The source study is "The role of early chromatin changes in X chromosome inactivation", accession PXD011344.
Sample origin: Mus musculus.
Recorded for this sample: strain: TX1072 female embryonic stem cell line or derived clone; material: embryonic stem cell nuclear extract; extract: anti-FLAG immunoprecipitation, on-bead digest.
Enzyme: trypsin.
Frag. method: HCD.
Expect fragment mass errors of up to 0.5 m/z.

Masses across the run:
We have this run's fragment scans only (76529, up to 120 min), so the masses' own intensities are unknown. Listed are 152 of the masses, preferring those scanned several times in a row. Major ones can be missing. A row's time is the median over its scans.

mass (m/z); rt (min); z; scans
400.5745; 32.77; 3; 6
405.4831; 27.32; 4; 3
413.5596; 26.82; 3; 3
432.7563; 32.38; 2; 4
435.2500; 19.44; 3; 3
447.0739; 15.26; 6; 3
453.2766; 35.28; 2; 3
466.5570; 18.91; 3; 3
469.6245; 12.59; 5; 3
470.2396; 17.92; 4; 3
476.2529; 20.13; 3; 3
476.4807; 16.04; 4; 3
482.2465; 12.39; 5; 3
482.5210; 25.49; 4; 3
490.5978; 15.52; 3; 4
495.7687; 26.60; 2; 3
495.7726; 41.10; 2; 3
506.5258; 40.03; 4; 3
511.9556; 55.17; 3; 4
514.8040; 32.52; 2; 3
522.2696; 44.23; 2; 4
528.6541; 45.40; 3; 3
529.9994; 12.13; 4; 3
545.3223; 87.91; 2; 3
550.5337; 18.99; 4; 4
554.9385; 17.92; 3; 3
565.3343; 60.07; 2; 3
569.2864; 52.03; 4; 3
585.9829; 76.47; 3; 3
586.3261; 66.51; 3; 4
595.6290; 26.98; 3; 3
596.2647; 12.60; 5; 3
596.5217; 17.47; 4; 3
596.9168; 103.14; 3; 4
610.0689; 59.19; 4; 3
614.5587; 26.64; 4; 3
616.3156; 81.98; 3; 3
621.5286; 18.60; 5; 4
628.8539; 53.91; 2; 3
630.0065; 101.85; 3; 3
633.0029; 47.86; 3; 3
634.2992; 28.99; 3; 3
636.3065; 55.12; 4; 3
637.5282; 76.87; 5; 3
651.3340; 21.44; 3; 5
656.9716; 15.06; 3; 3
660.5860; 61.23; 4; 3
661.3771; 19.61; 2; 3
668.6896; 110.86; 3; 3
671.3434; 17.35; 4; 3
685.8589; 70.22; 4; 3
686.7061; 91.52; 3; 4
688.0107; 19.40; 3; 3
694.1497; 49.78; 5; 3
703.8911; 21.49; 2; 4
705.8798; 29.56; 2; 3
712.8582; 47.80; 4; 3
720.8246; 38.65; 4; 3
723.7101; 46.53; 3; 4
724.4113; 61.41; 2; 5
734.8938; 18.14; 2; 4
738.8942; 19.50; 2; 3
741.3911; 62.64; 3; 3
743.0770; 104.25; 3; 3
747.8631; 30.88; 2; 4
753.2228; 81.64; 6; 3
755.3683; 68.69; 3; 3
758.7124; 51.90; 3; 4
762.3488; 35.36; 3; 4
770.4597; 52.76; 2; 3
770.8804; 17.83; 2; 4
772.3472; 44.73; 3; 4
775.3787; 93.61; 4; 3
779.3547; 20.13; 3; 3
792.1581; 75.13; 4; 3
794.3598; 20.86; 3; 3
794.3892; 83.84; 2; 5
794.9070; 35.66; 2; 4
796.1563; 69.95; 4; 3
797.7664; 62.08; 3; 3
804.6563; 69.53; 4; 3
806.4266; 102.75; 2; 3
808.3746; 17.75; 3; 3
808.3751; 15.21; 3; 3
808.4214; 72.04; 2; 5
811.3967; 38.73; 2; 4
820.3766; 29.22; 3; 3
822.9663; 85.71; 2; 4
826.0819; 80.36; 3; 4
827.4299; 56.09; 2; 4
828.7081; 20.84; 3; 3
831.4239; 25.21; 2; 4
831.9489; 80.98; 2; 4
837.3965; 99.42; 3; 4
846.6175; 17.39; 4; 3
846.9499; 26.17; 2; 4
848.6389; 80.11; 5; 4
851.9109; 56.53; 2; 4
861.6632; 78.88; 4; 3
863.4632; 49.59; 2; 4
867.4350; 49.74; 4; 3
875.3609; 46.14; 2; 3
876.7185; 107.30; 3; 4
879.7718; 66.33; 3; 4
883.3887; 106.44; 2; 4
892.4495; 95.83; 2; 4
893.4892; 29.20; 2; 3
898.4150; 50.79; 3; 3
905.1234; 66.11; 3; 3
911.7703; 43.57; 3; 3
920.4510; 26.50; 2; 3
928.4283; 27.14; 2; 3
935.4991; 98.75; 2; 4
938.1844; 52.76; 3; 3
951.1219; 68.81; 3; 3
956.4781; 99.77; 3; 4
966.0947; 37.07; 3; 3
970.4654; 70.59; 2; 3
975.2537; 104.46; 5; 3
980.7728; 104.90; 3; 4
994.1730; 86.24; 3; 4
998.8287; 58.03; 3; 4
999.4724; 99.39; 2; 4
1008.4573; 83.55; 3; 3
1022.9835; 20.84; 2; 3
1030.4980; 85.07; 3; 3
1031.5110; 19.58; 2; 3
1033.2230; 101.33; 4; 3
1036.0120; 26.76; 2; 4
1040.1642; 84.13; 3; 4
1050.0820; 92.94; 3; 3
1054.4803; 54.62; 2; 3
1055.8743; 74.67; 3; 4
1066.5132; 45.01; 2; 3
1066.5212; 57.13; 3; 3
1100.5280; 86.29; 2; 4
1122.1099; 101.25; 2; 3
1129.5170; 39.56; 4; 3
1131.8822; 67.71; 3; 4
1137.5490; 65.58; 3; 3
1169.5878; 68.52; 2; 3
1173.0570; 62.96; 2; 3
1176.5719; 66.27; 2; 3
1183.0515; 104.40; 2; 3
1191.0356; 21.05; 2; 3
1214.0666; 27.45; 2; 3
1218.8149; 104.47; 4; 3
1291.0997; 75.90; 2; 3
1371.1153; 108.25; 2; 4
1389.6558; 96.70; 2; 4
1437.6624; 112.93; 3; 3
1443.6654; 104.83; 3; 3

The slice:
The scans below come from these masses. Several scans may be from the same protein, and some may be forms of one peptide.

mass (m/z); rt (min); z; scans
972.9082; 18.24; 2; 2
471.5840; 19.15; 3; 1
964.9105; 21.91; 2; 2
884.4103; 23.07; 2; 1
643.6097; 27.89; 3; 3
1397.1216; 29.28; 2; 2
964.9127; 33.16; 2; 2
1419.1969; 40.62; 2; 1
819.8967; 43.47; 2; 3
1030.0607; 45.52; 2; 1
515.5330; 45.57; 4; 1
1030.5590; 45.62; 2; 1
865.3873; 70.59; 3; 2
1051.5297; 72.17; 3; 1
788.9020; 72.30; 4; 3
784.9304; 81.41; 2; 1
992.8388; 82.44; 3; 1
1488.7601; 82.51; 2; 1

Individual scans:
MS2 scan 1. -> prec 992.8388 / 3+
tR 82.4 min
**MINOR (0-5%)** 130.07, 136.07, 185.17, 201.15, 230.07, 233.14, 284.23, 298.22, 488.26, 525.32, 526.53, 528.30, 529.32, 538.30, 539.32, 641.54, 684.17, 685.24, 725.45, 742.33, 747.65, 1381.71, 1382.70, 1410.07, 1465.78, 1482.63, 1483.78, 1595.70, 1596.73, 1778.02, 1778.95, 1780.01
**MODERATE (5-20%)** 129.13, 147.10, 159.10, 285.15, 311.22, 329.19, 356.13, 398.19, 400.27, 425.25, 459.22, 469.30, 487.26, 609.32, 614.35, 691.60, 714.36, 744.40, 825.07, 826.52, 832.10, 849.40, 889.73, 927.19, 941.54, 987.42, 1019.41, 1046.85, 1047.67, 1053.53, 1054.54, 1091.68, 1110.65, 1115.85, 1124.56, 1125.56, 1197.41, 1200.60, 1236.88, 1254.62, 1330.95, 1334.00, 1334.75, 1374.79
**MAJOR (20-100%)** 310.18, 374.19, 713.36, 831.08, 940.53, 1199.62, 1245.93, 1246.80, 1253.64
Fragment ions: 129.13: y1-H2O, 136.07: imm(Y), 147.10: y1, 159.10: b2, 230.07: b3, 310.18: y2, 356.13: b5-H2O, 374.19: b5, 425.25: y3, 459.22: a6, 469.30: b6-H2O, 487.26: b6, 488.26: b6 13C, 538.30: y4, 609.32: y5, 742.33: b15^2, 831.08: y22^3, 889.73: y16^2, 927.19: b18^2, 940.53: y8, 941.54: y8 13C, 1053.53: y9, 1054.54: y9 13C, 1115.85: y20^2, 1124.56: y10, 1125.56: y10 13C, 1197.41: y21^2, 1199.62: b12, 1200.60: b12 13C, 1236.88: y22-H2O^2, 1245.93: y22^2, 1253.64: y11, 1254.62: y11 13C, 1330.95: y24^2, 1381.71: y12, 1778.02: y16, 1778.95: y16 13C
Top hit: SAASGIPYHSEVPVSLKEAICEVALDYK [0.99]
From: Spectrin beta chain, non-erythrocytic 1 (Sptbn1, Q62261)

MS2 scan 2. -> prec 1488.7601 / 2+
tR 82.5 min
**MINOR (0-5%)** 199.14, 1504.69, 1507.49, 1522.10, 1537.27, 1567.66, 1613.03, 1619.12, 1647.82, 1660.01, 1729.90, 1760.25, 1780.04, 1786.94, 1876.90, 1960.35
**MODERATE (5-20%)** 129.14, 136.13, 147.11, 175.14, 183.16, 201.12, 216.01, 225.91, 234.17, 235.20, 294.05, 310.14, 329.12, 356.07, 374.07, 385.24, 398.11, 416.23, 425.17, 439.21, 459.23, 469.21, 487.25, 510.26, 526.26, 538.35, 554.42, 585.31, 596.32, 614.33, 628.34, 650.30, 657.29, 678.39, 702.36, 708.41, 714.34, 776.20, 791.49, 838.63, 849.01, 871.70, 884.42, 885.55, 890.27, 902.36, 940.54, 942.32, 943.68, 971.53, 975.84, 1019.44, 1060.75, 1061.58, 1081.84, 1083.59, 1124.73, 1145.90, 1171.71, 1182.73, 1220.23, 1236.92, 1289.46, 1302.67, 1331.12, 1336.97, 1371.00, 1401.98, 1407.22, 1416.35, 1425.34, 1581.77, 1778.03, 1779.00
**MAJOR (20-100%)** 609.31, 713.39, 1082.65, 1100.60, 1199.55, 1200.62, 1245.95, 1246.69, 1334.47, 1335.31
Same neutral mass as scan 1, in a different charge state and at about the same time. The peaks in common include scan 1's y2, y3, y4, y5, y8, y10, y16 and y22^2.
Fragment ions: 129.14: y1-H2O, 136.13: imm(Y), 147.11: y1, 310.14: y2, 356.07: b5-H2O, 374.07: b5, 425.17: y3, 459.23: a6, 469.21: b6-H2O, 487.25: b6, 538.35: y4, 609.31: y5, 708.41: y6, 791.49: y14^2, 884.42: b9, 885.55: b9 13C, 940.54: y8, 971.53: b10, 1082.65: b11-H2O, 1083.59: b11-H2O 13C, 1100.60: b11, 1124.73: y10, 1199.55: b12, 1200.62: b12 13C, 1220.23: b24^2, 1245.95: y22^2, 1302.67: y23^2, 1334.47: b26^2, 1581.77: y14, 1778.03: y16, 1779.00: y16 13C, 1876.90: y17
Top hit: SAASGIPYHSEVPVSLKEAICEVALDYK [0.99]
From: Spectrin beta chain, non-erythrocytic 1 (Sptbn1, Q62261)

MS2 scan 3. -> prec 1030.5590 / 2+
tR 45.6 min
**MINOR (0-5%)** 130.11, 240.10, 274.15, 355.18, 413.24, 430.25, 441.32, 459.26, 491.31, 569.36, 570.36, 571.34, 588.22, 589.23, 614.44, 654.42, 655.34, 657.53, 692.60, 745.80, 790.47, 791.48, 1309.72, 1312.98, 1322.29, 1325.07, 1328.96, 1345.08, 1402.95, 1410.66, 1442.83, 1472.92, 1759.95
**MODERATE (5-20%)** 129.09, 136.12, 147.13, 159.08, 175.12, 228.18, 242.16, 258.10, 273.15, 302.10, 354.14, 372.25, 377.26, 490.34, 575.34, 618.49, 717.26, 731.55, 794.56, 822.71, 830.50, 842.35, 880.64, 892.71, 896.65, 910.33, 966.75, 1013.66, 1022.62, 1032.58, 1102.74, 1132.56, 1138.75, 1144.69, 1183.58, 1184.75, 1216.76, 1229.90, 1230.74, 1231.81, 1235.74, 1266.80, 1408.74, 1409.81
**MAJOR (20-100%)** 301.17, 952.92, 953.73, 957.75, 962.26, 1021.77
Fragment ions: 129.09: y1-H2O, 136.12: imm(Y), 147.13: y1, 258.10: y2-H2O, 273.15: a2, 301.17: b2, 354.14: b3-H2O, 372.25: b3, 377.26: y3, 441.32: b4-H2O, 459.26: b4, 490.34: y4, 570.36: b5-H2O, 588.22: b5, 618.49: y5, 717.26: b6, 731.55: y6, 830.50: b7, 842.35: b14^2, 892.71: b15^2, 952.92: y16-H2O^2, 1229.90: y10
Top hit: HYASEEIKEKLLQLTEK selected as M+1 [0.85] / HYASEEIKEKLLQ[Deamidated]LTEK [0.10]
From: Spectrin beta chain, non-erythrocytic 1 (Sptbn1, Q62261)

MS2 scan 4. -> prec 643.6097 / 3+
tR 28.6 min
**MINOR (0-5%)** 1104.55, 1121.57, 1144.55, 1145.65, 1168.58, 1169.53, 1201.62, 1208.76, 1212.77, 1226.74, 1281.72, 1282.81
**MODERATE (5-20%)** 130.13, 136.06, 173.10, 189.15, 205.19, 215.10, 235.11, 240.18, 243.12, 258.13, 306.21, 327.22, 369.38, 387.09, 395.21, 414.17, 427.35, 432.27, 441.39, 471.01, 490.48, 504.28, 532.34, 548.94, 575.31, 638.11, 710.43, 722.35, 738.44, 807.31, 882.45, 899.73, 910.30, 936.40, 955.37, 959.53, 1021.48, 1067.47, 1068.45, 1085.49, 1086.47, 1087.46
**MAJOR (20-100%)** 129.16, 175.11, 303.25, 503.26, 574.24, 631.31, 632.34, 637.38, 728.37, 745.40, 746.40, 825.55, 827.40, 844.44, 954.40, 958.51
Fragment ions: 175.11: y1, 258.13: b3-H2O, 303.25: y2, 432.27: y3, 503.26: y4, 504.28: y4 13C, 574.24: y5, 631.31: y6, 632.34: y6 13C, 728.37: y7-NH3, 738.44: b7, 745.40: y7, 746.40: y7 13C, 807.31: b8-H2O, 827.40: y15^2 or y8-NH3, 844.44: y8, 882.45: y17-H2O^2, 936.40: b9-H2O, 954.40: b9, 955.37: b9 13C, 958.51: y9-NH3, 959.53: y9-NH3 13C, 1067.47: b10-H2O, 1068.45: b10-H2O 13C, 1085.49: b10, 1086.47: b10 13C, 1104.55: y10
Top hit: M[Oxidation]AGTMETSEMVNGAAEQR [0.80] / MAGTM[Oxidation]ETSEMVNGAAEQR [0.20]
From: Spectrin beta chain, non-erythrocytic 1 (Sptbn1, Q62261)

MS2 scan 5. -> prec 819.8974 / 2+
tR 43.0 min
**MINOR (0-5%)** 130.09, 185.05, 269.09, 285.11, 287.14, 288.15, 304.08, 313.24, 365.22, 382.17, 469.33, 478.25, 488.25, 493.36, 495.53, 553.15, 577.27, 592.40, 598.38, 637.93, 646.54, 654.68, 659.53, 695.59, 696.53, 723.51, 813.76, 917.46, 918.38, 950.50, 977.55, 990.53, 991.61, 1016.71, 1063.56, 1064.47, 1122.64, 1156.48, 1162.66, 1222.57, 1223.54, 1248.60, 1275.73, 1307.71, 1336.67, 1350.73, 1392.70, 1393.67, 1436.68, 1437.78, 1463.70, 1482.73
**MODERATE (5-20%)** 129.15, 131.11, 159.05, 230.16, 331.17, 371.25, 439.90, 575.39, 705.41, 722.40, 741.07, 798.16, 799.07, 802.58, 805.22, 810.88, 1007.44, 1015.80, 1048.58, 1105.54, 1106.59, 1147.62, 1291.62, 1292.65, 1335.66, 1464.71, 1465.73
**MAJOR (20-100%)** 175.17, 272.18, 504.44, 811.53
Fragment ions: 131.11: a2, 175.17: y1, 230.16: b3, 287.14: y2-NH3, 304.08: y2, 313.24: b4-H2O, 331.17: b4, 439.90: y7^2, 488.25: y4, 504.44: y8^2, 575.39: y5, 722.40: y6, 723.51: y6 13C, 741.07: y12^2, 810.88: precursor-H2O^2, 917.46: b8, 918.38: b8 13C, 990.53: y8-NH3, 991.61: y8-NH3 13C, 1064.47: b9, 1105.54: y9-NH3, 1106.59: y9-NH3 13C, 1122.64: y9, 1222.57: b11, 1223.54: b11 13C, 1291.62: y10-NH3, 1292.65: y10-NH3 13C, 1307.71: a12, 1335.66: b12, 1336.67: b12 13C, 1392.70: y11-NH3, 1393.67: y11-NH3 13C, 1436.68: a13, 1463.70: y12-NH3, 1464.71: b13, 1465.73: b13 13C
Top hit: SAATWDERFSALER [0.99]
From: Spectrin beta chain, non-erythrocytic 1 (Sptbn1, Q62261)

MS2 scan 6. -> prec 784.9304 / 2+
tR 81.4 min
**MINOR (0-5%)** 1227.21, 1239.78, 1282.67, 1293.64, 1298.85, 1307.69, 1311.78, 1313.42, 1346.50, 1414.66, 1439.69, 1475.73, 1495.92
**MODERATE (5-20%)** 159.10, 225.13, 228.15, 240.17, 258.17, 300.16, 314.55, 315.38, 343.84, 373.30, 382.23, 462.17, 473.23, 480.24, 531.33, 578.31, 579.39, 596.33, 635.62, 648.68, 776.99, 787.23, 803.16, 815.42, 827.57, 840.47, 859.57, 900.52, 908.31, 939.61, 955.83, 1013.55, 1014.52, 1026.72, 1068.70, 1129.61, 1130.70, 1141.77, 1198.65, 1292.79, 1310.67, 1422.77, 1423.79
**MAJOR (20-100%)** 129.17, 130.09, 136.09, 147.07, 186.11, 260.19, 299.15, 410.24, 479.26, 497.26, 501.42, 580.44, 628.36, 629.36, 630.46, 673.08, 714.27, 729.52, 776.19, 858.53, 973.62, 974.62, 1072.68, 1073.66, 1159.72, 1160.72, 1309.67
Fragment ions: none made
Top hit: no reliable match

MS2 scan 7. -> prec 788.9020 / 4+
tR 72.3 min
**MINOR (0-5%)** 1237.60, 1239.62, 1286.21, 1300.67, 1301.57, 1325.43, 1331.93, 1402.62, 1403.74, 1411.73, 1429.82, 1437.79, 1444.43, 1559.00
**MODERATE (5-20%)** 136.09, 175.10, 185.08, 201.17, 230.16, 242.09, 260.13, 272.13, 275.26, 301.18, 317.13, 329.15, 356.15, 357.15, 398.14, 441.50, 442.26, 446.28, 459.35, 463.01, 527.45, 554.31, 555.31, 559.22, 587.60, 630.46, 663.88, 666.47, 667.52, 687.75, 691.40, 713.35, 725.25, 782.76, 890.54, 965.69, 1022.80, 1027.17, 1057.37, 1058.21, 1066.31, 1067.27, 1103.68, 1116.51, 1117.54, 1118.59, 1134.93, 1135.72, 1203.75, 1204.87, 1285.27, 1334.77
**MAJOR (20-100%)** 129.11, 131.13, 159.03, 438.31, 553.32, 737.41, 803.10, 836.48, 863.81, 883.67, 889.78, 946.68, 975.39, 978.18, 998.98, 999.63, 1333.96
Compared with scan 1, this peptide measures about 176.08 Da heavier. The peaks in common include scan 1's b2 and b3. Moved by the same mass, divided by the ion's charge: that scan's y8 to 1116.51 (y9 here), y11 to 1429.82 (y12 here), y20^2 to 1203.75 (y21^2 here), y21^2 to 1285.27 (y22^2 here), y22^2 to 1333.96 (y23^2 here).
Fragment ions: 129.11: y1-H2O, 131.13: a2, 136.09: imm(Y), 159.03: b2, 230.16: b3, 275.26: y2, 317.13: b4, 356.15: b5-H2O, 438.31: y3, 459.35: a6, 553.32: y4, 554.31: y4 13C, 666.47: y5, 737.41: y6, 803.10: y21^3, 836.48: y7, 889.78: y23^3, 975.39: y26^3, 998.98: y27^3, 1022.80: y28^3, 1027.17: y18^2, 1116.51: y9, 1117.54: y9 13C, 1134.93: y20^2, 1203.75: y21^2, 1285.27: y22^2, 1333.96: y23^2, 1411.73: y12-H2O, 1429.82: y12
Top hit: SAASGIPYHSEVPVSLKEAIC[Trioxidation]EVALDYKK [0.90]
From: Spectrin beta chain, non-erythrocytic 1 (Sptbn1, Q62261)

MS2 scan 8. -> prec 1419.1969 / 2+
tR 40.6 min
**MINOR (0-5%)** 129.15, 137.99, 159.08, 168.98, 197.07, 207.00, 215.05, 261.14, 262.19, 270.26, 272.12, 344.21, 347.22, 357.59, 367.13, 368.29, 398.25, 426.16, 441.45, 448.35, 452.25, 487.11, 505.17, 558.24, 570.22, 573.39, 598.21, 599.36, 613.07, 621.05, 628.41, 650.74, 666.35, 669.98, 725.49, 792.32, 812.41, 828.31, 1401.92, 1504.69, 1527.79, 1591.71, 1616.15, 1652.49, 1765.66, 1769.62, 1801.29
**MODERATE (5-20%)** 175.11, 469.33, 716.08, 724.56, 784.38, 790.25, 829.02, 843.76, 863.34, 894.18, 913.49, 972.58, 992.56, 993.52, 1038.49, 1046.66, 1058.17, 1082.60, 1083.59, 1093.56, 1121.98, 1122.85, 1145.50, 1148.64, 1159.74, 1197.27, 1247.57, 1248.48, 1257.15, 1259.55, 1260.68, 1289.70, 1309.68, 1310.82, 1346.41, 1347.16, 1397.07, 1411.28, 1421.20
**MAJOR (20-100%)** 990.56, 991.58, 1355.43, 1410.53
Fragment ions: 129.15: y1-H2O, 159.08: imm(W), 261.14: y2, 344.21: b3, 398.25: y3, 469.33: y4, 598.21: y5, 666.35: b7-H2O, 784.38: y6, 812.41: b8, 913.49: y7, 1148.64: y19^2, 1197.27: y20^2, 1247.57: y21^2, 1259.55: b12-NH3, 1346.41: b23^2, 1410.53: precursor-H2O^2
Top hit: TLETPAAQMEGFLNRKHEWEAHNK [0.99]
From: Spectrin beta chain, non-erythrocytic 1 (Sptbn1, Q62261)

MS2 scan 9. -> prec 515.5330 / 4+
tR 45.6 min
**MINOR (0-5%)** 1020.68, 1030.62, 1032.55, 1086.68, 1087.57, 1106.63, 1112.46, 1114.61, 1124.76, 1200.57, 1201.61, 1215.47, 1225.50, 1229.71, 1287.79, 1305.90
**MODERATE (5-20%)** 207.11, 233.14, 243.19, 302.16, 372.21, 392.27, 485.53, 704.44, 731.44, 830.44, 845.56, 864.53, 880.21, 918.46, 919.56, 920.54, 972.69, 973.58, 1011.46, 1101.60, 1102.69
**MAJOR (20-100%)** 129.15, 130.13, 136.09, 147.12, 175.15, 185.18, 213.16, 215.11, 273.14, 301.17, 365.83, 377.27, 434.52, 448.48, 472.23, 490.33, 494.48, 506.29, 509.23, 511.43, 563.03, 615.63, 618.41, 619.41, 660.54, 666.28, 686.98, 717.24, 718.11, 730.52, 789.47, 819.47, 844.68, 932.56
Fragment ions: 129.15: y1-H2O, 136.09: imm(Y), 147.12: y1, 273.14: a2, 301.17: b2, 372.21: b3, 377.27: y3, 448.48: y11^3, 490.33: y4, 511.43: precursor-H2O^4, 615.63: y10^2, 618.41: y5, 717.24: b6, 718.11: b6 13C, 731.44: y6, 830.44: b7, 844.68: y14^2 or y7, 880.21: y15^2, 972.69: y8, 1087.57: b9, 1101.60: y9, 1102.69: y9 13C, 1229.71: y10
Top hit: HYASEEIKEKLLQLTEK [0.99]
From: Spectrin beta chain, non-erythrocytic 1 (Sptbn1, Q62261)

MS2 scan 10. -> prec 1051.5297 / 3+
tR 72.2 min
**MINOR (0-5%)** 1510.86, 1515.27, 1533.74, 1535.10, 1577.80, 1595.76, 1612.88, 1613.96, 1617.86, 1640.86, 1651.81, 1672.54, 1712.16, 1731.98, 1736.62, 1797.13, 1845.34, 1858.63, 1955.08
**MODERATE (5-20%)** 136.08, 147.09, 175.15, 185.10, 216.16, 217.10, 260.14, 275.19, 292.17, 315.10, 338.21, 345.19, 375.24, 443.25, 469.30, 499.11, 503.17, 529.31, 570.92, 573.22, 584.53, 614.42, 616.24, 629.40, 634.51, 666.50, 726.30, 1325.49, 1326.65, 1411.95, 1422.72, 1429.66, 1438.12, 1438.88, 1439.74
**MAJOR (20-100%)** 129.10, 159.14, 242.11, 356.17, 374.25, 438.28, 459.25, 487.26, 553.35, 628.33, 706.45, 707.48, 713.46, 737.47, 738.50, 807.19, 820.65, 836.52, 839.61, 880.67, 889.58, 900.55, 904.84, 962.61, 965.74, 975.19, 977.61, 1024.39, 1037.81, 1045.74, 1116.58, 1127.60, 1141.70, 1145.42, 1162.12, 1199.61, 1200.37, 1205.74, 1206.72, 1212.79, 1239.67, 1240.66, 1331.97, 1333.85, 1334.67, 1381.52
The same neutral mass as scan 7, at another charge and at about the same time. The peaks in common include scan 7's y4, y5, y6, y7, y9, y12, y23^2 and y23^3.
Fragment ions: 129.10: y1-H2O, 136.08: imm(Y), 147.09: y1, 159.14: b2, 275.19: y2, 356.17: b5-H2O, 374.25: b5, 438.28: y3, 459.25: a6, 469.30: b6-H2O, 487.26: b6, 553.35: y4, 584.53: b7, 666.50: y5, 737.47: y6, 836.52: y7, 889.58: y23^3, 962.61: b19^2, 965.74: y8, 977.61: y17^2, 1045.74: precursor-H2O^3, 1116.58: y9, 1199.61: b12, 1333.85: y23^2, 1411.95: y12-H2O, 1429.66: y12, 1439.74: b27^2, 1533.74: y28^2, 1577.80: b16-H2O, 1595.76: b16
Top hit: SAASGIPYHSEVPVSLKEAIC[Trioxidation]EVALDYKK [0.90]
From: Spectrin beta chain, non-erythrocytic 1 (Sptbn1, Q62261)

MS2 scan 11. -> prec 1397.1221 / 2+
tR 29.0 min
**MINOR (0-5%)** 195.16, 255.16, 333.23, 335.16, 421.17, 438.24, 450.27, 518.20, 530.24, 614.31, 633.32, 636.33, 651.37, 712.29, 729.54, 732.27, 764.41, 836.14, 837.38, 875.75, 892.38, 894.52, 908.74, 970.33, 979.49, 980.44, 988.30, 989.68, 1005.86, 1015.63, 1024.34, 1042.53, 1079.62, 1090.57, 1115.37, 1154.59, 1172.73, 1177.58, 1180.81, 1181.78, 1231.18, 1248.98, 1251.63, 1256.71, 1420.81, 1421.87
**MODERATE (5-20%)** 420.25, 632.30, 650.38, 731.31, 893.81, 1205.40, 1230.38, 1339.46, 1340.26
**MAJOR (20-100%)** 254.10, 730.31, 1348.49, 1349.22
Fragment ions: 254.10: b2, 333.23: b3-H2O, 420.25: b4-H3PO4, 421.17: b4-H3PO4 13C, 450.27: y4, 632.30: b6-H3PO4, 633.32: b6-H3PO4 13C, 636.33: y5, 729.54: b7-H3PO4, 730.31: b6, 731.31: b6 13C, 764.41: y6, 979.49: y8, 980.44: y8 13C, 1015.63: b18^2, 1251.63: b11-H2O, 1339.46: b12-NH3, 1348.49: precursor-H3PO4^2
Top hit: RPPS[Phospho]PDPNTKVSEEAESQQWDTSK [0.95]
From: Spectrin beta chain, non-erythrocytic 1 (Sptbn1, Q62261)

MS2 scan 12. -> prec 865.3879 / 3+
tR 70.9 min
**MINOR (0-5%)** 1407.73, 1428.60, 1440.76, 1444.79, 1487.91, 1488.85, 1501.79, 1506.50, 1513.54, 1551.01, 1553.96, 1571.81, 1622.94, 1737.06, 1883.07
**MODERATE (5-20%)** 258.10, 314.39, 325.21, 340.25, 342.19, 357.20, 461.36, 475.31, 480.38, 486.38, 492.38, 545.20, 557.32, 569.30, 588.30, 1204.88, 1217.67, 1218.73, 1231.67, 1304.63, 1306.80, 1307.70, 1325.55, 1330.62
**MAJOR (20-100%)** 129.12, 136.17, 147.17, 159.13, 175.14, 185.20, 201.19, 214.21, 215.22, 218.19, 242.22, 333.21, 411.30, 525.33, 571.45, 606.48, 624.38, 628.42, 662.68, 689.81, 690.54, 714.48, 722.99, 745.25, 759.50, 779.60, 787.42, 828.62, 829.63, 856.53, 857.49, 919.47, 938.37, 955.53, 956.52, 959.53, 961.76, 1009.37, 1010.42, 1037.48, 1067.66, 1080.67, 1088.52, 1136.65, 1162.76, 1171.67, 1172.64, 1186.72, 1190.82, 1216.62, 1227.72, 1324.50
Fragment ions: 129.12: y1-H2O, 136.17: imm(Y), 147.17: y1, 159.13: imm(W), 201.19: y2-NH3, 218.19: y2, 333.21: y3, 411.30: b3, 461.36: y4, 480.38: y8^2, 525.33: b4, 624.38: y5 or b5, 689.81: b11^2, 722.99: y12^2, 759.50: a6, 779.60: y13^2, 787.42: b6, 828.62: y7, 829.63: y7 13C, 938.37: b7, 959.53: y8, 1037.48: b8, 1067.66: b17^2, 1088.52: y9, 1216.62: y10, 1217.67: y10 13C, 1330.62: y11, 1444.79: y12
Top hit: SWHNVYC[Trioxidation]VINNQEMGFYKDAK [0.85]
From: Spectrin beta chain, non-erythrocytic 1 (Sptbn1, Q62261)

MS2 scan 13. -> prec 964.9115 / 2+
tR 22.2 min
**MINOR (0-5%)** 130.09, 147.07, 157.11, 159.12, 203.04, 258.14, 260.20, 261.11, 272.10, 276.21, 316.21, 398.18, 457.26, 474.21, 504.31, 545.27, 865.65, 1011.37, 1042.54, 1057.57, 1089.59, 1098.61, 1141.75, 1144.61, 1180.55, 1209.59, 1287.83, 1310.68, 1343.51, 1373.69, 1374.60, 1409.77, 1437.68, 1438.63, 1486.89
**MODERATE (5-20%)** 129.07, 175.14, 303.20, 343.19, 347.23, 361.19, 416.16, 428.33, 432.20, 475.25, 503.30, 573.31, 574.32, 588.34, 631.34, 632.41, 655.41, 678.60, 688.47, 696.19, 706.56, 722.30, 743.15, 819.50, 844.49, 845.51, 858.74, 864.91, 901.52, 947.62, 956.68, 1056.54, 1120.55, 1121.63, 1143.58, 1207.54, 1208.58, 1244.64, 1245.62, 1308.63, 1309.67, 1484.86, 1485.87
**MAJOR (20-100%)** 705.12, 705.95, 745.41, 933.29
Fragment ions: 157.11: y1-H2O, 175.14: y1 or a2, 203.04: b2, 260.20: b3, 303.20: y2, 343.19: b4-H2O, 361.19: b4, 432.20: y3, 474.21: b5-H2O, 503.30: y4, 504.31: y4 13C, 574.32: y5, 631.34: y6, 632.41: y6 13C, 722.30: b7, 745.41: y7, 844.49: y8, 845.51: y8 13C, 956.68: precursor-NH3^2, 1120.55: y10, 1121.63: y10 13C, 1207.54: y11, 1208.58: y11 13C, 1308.63: y12, 1309.67: y12 13C, 1437.68: y13
Top hit: MAGTMETSEM[Oxidation]VNGAAEQR [0.99]
From: Spectrin beta chain, non-erythrocytic 1 (Sptbn1, Q62261)

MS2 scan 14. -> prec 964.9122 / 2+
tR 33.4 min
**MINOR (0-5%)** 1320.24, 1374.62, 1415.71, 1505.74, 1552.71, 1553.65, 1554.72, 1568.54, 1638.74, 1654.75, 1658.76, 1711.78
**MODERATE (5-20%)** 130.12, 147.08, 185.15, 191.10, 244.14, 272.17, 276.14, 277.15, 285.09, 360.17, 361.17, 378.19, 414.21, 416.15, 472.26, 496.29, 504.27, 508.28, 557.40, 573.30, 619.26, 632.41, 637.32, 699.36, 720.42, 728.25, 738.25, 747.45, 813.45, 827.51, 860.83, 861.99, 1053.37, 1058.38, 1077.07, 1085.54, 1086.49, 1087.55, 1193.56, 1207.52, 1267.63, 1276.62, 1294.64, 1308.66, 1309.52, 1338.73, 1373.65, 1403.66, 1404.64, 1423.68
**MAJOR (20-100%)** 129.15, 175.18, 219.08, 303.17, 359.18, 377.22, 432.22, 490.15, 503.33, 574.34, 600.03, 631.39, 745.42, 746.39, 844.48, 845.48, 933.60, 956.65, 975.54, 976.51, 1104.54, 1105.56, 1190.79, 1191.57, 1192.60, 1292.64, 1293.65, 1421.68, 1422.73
The same precursor as scan 13, but 11 min later. A modification may sit on another residue here, which would move the fragments between the two sites. Shared peaks include scan 13's y2, y3, y4, y5, y6, y7 and y8.
Fragment ions: 175.18: y1, 191.10: a2, 219.08: b2, 276.14: b3, 303.17: y2, 359.18: b4-H2O, 377.22: b4, 414.21: y3-H2O, 432.22: y3, 490.15: b5-H2O, 503.33: y4, 504.27: y4 13C, 508.28: b5, 557.40: y5-NH3, 574.34: y5, 619.26: b6-H2O, 631.39: y6, 632.41: y6 13C, 637.32: b6, 720.42: b7-H2O, 738.25: b7, 745.42: y7, 746.39: y7 13C, 827.51: y15^2 or y8-NH3, 844.48: y8, 975.54: y9, 1085.54: b10, 1086.49: b10 13C, 1087.55: y10-NH3, 1104.54: y10, 1105.56: y10 13C, 1191.57: y11, 1192.60: y11 13C, 1292.64: y12, 1338.73: b13-NH3, 1403.66: y13-H2O, 1404.64: y13-NH3, 1421.68: y13, 1422.73: y13 13C, 1552.71: y14
Top hit: M[Oxidation]AGTMETSEMVNGAAEQR [0.99]
From: Spectrin beta chain, non-erythrocytic 1 (Sptbn1, Q62261)

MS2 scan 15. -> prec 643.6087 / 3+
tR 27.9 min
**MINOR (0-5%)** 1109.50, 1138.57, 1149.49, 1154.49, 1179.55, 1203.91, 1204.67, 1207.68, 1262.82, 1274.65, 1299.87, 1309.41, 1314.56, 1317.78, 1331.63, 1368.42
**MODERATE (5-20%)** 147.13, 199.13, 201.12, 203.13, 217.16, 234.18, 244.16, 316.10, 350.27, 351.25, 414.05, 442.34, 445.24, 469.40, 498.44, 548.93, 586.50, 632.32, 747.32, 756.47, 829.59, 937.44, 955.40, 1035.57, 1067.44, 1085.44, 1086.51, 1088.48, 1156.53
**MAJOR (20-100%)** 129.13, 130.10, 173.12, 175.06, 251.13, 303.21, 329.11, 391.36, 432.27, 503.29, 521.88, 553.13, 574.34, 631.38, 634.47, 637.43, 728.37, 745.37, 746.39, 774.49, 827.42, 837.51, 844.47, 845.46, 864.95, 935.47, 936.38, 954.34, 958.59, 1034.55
The same neutral mass as scan 13, in a different charge state, but 6 min later. A modification may sit on another residue here, which would move the fragments between the two sites. Recurring here: scan 13's b2, y2, y3, y4, y5, y6, y7 and y8.
Fragment ions: 175.06: y1, 203.13: b2, 303.21: y2, 432.27: y3, 503.29: y4, 553.13: y10^2, 574.34: y5, 631.38: y6, 632.32: y6 13C, 728.37: y7-NH3, 745.37: y7, 746.39: y7 13C, 827.42: y8-NH3, 844.47: y8, 936.38: b9-H2O, 937.44: b9-H2O 13C, 954.34: b9, 955.40: b9 13C, 1067.44: b10-H2O, 1085.44: b10, 1086.51: b10 13C, 1156.53: a11, 1274.65: y12-H2O
Top hit: MAGTM[Oxidation]ETSEMVNGAAEQR [0.90]
From: Spectrin beta chain, non-erythrocytic 1 (Sptbn1, Q62261)

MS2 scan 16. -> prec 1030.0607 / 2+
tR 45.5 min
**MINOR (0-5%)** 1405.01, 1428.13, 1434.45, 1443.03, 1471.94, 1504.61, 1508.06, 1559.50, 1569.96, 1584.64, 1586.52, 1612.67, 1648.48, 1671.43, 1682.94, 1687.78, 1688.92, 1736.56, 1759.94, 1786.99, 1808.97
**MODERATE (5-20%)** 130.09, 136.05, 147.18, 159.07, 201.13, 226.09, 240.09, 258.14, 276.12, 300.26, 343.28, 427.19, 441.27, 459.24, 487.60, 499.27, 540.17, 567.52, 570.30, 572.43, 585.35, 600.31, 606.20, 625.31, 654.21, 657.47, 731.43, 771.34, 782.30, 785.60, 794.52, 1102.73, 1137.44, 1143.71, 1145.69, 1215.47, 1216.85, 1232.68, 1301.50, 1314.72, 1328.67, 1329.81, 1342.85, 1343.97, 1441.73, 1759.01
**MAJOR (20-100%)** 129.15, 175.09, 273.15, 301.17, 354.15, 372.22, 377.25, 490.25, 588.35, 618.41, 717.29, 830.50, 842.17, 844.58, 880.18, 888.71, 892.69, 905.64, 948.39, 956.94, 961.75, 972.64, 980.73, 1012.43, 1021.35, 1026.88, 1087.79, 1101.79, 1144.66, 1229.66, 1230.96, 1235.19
Same neutral mass as scan 9, at another charge and at about the same time. Shared peaks include scan 9's y3, y4, y5, y6, y8, y9, y10 and y15^2.
Fragment ions: 129.15: y1-H2O, 136.05: imm(Y), 147.18: y1, 258.14: y2-H2O, 273.15: a2, 276.12: y2, 301.17: b2, 354.15: b3-H2O, 372.22: b3, 377.25: y3, 441.27: b4-H2O, 459.24: b4, 490.25: y4, 570.30: b5-H2O, 588.35: b5, 618.41: y5, 717.29: b6, 731.43: y6, 785.60: b13^2, 830.50: b7, 842.17: b14^2, 844.58: y7, 880.18: y15^2, 892.69: b15^2, 961.75: y16^2, 972.64: y8, 1021.35: precursor-H2O^2, 1101.79: y9, 1102.73: y9 13C, 1229.66: y10, 1328.67: b11, 1329.81: b11 13C, 1342.85: y11, 1343.97: y11 13C, 1441.73: b12, 1471.94: y12, 1569.96: b13, 1682.94: b14, 1759.01: y15, 1759.94: y15 13C
Top hit: HYASEEIKEKLLQLTEK [0.99]
From: Spectrin beta chain, non-erythrocytic 1 (Sptbn1, Q62261)

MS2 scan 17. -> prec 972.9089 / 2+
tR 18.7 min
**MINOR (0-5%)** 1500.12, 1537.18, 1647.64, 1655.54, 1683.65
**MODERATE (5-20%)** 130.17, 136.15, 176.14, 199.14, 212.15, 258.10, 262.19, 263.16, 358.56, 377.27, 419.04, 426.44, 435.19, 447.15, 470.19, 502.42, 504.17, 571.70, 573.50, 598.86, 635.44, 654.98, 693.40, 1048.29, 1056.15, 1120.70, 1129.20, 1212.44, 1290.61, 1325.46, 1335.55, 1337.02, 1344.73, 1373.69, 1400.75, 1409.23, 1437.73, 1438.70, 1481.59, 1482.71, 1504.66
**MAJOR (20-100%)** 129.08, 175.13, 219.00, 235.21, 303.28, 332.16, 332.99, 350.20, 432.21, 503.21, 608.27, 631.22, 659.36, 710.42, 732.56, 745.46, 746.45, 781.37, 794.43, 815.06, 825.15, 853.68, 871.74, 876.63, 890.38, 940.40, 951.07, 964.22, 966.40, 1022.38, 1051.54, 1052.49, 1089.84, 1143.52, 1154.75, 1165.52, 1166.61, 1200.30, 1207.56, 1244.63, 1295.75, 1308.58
Relative to scan 14, the neutral mass is about 15.99 Da heavier. The peaks in common include scan 14's b2, b4, y1, y2, y3, y4, y6 and y7. Shifted by that mass: that scan's y11 to 1207.56, y12 to 1308.58, y13 to 1437.73.
Fragment ions: 175.13: y1, 219.00: b2, 258.10: b3-H2O, 303.28: y2, 377.27: b4, 432.21: y3, 503.21: y4, 504.17: y4 13C, 631.22: y6, 654.98: y12^2, 745.46: y7, 746.45: y7 13C, 964.22: precursor-H2O^2, 1207.56: y11, 1290.61: y12-H2O, 1308.58: y12, 1437.73: y13, 1438.70: y13 13C
Top hit: M[Oxidation]AGTMETSEM[Oxidation]VNGAAEQR [0.95]
From: Spectrin beta chain, non-erythrocytic 1 (Sptbn1, Q62261)

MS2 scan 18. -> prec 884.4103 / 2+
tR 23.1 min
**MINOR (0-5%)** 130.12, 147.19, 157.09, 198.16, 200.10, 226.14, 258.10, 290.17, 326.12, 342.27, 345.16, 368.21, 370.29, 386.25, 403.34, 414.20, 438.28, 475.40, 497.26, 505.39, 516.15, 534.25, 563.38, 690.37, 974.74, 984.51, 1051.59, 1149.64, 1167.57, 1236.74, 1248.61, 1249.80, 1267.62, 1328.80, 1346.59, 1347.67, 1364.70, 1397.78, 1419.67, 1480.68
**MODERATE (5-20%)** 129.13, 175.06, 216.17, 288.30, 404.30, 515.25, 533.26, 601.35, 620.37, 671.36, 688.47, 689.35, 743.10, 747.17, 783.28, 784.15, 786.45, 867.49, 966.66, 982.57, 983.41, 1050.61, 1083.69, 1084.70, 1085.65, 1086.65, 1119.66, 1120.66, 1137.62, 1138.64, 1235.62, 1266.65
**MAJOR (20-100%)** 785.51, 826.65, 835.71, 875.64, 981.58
Fragment ions: 157.09: y1-H2O, 175.06: y1, 258.10: b3-H2O, 290.17: y2, 403.34: y3, 404.30: b4, 505.39: a5, 515.25: b5-H2O, 533.26: b5, 534.25: b5 13C, 601.35: y5, 620.37: b6, 671.36: y6-NH3, 688.47: y6, 689.35: b7-H3PO4, 690.37: b7-H3PO4 13C, 747.17: y13^2, 785.51: y7, 835.71: precursor-H3PO4^2, 867.49: y8-NH3, 875.64: precursor-H2O^2, 981.58: y9, 1050.61: y10-H3PO4, 1051.59: y10-H3PO4 13C, 1137.62: y11-H3PO4, 1138.64: y11-H3PO4 13C, 1149.64: b11-H2O, 1167.57: b11, 1235.62: y11, 1236.74: y11 13C, 1266.65: y12-H3PO4, 1267.62: b13-H3PO4, 1346.59: y12-H2O, 1364.70: y12
Top hit: TSSKESS[Phospho]PVPSPTLDR [0.98]
From: Spectrin beta chain, non-erythrocytic 1 (Sptbn1, Q62261)

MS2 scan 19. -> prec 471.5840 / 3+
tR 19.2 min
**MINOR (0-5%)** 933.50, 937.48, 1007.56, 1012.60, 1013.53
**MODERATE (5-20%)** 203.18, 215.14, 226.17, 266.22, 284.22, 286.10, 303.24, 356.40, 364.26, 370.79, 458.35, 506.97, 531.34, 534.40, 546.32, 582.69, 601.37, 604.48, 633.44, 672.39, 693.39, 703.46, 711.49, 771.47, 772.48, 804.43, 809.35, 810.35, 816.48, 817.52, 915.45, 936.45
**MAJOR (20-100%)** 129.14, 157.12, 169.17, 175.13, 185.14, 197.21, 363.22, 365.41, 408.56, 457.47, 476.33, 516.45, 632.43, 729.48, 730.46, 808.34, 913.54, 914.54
Fragment ions: 129.14: y1-H2O, 266.22: y4^2, 286.10: b3-H2O, 303.24: y2, 356.40: y6-H2O^2, 365.41: y6^2, 370.79: y10^3, 408.56: y7^2, 457.47: y8^2, 506.97: y9^2, 531.34: y4, 546.32: y10-H2O^2, 632.43: y5, 633.44: y5 13C, 711.49: y6-H2O, 729.48: y6, 730.46: y6 13C, 816.48: y7, 817.52: y7 13C, 913.54: y8, 914.54: y8 13C, 1012.60: y9, 1013.53: y9 13C
Top hit: ESSPVPSPTLDRK [0.99]
From: Spectrin beta chain, non-erythrocytic 1 (Sptbn1, Q62261)

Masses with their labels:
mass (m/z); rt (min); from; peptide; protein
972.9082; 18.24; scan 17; M[Oxidation]AGTMETSEM[Oxidation]VNGAAEQR; Sptbn1
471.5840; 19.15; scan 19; ESSPVPSPTLDRK; Sptbn1
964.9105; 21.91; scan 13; MAGTMETSEM[Oxidation]VNGAAEQR; Sptbn1
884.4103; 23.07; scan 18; TSSKESS[Phospho]PVPSPTLDR; Sptbn1
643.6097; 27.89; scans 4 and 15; MAGTM[Oxidation]ETSEMVNGAAEQR; Sptbn1
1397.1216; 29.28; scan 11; RPPS[Phospho]PDPNTKVSEEAESQQWDTSK; Sptbn1
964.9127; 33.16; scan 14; M[Oxidation]AGTMETSEMVNGAAEQR; Sptbn1
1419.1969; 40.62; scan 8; TLETPAAQMEGFLNRKHEWEAHNK; Sptbn1
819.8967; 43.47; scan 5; SAATWDERFSALER; Sptbn1
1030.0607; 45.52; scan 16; HYASEEIKEKLLQLTEK; Sptbn1
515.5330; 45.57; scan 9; HYASEEIKEKLLQLTEK; Sptbn1
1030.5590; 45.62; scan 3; HYASEEIKEKLLQLTEK selected as M+1; Sptbn1
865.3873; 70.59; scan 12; SWHNVYC[Trioxidation]VINNQEMGFYKDAK; Sptbn1
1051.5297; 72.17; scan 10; SAASGIPYHSEVPVSLKEAIC[Trioxidation]EVALDYKK; Sptbn1
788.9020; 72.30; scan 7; SAASGIPYHSEVPVSLKEAIC[Trioxidation]EVALDYKK; Sptbn1
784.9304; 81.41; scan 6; unknown; -
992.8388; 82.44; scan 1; SAASGIPYHSEVPVSLKEAICEVALDYK; Sptbn1
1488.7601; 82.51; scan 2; SAASGIPYHSEVPVSLKEAICEVALDYK; Sptbn1

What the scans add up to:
- Scans 1, 2, 3, 4, 5, 7, 8, 9, 10, 11, 12, 13, 14, 15, 16, 17, 18 and 19: 10 peptides of Spectrin beta chain, non-erythrocytic 1 (Sptbn1, Q62261). These scans cover residues 1982-1998, 2065-2078, 2099-2122, 2140-2174, 2191-2214 and 2220-2269 of its 2363 residues.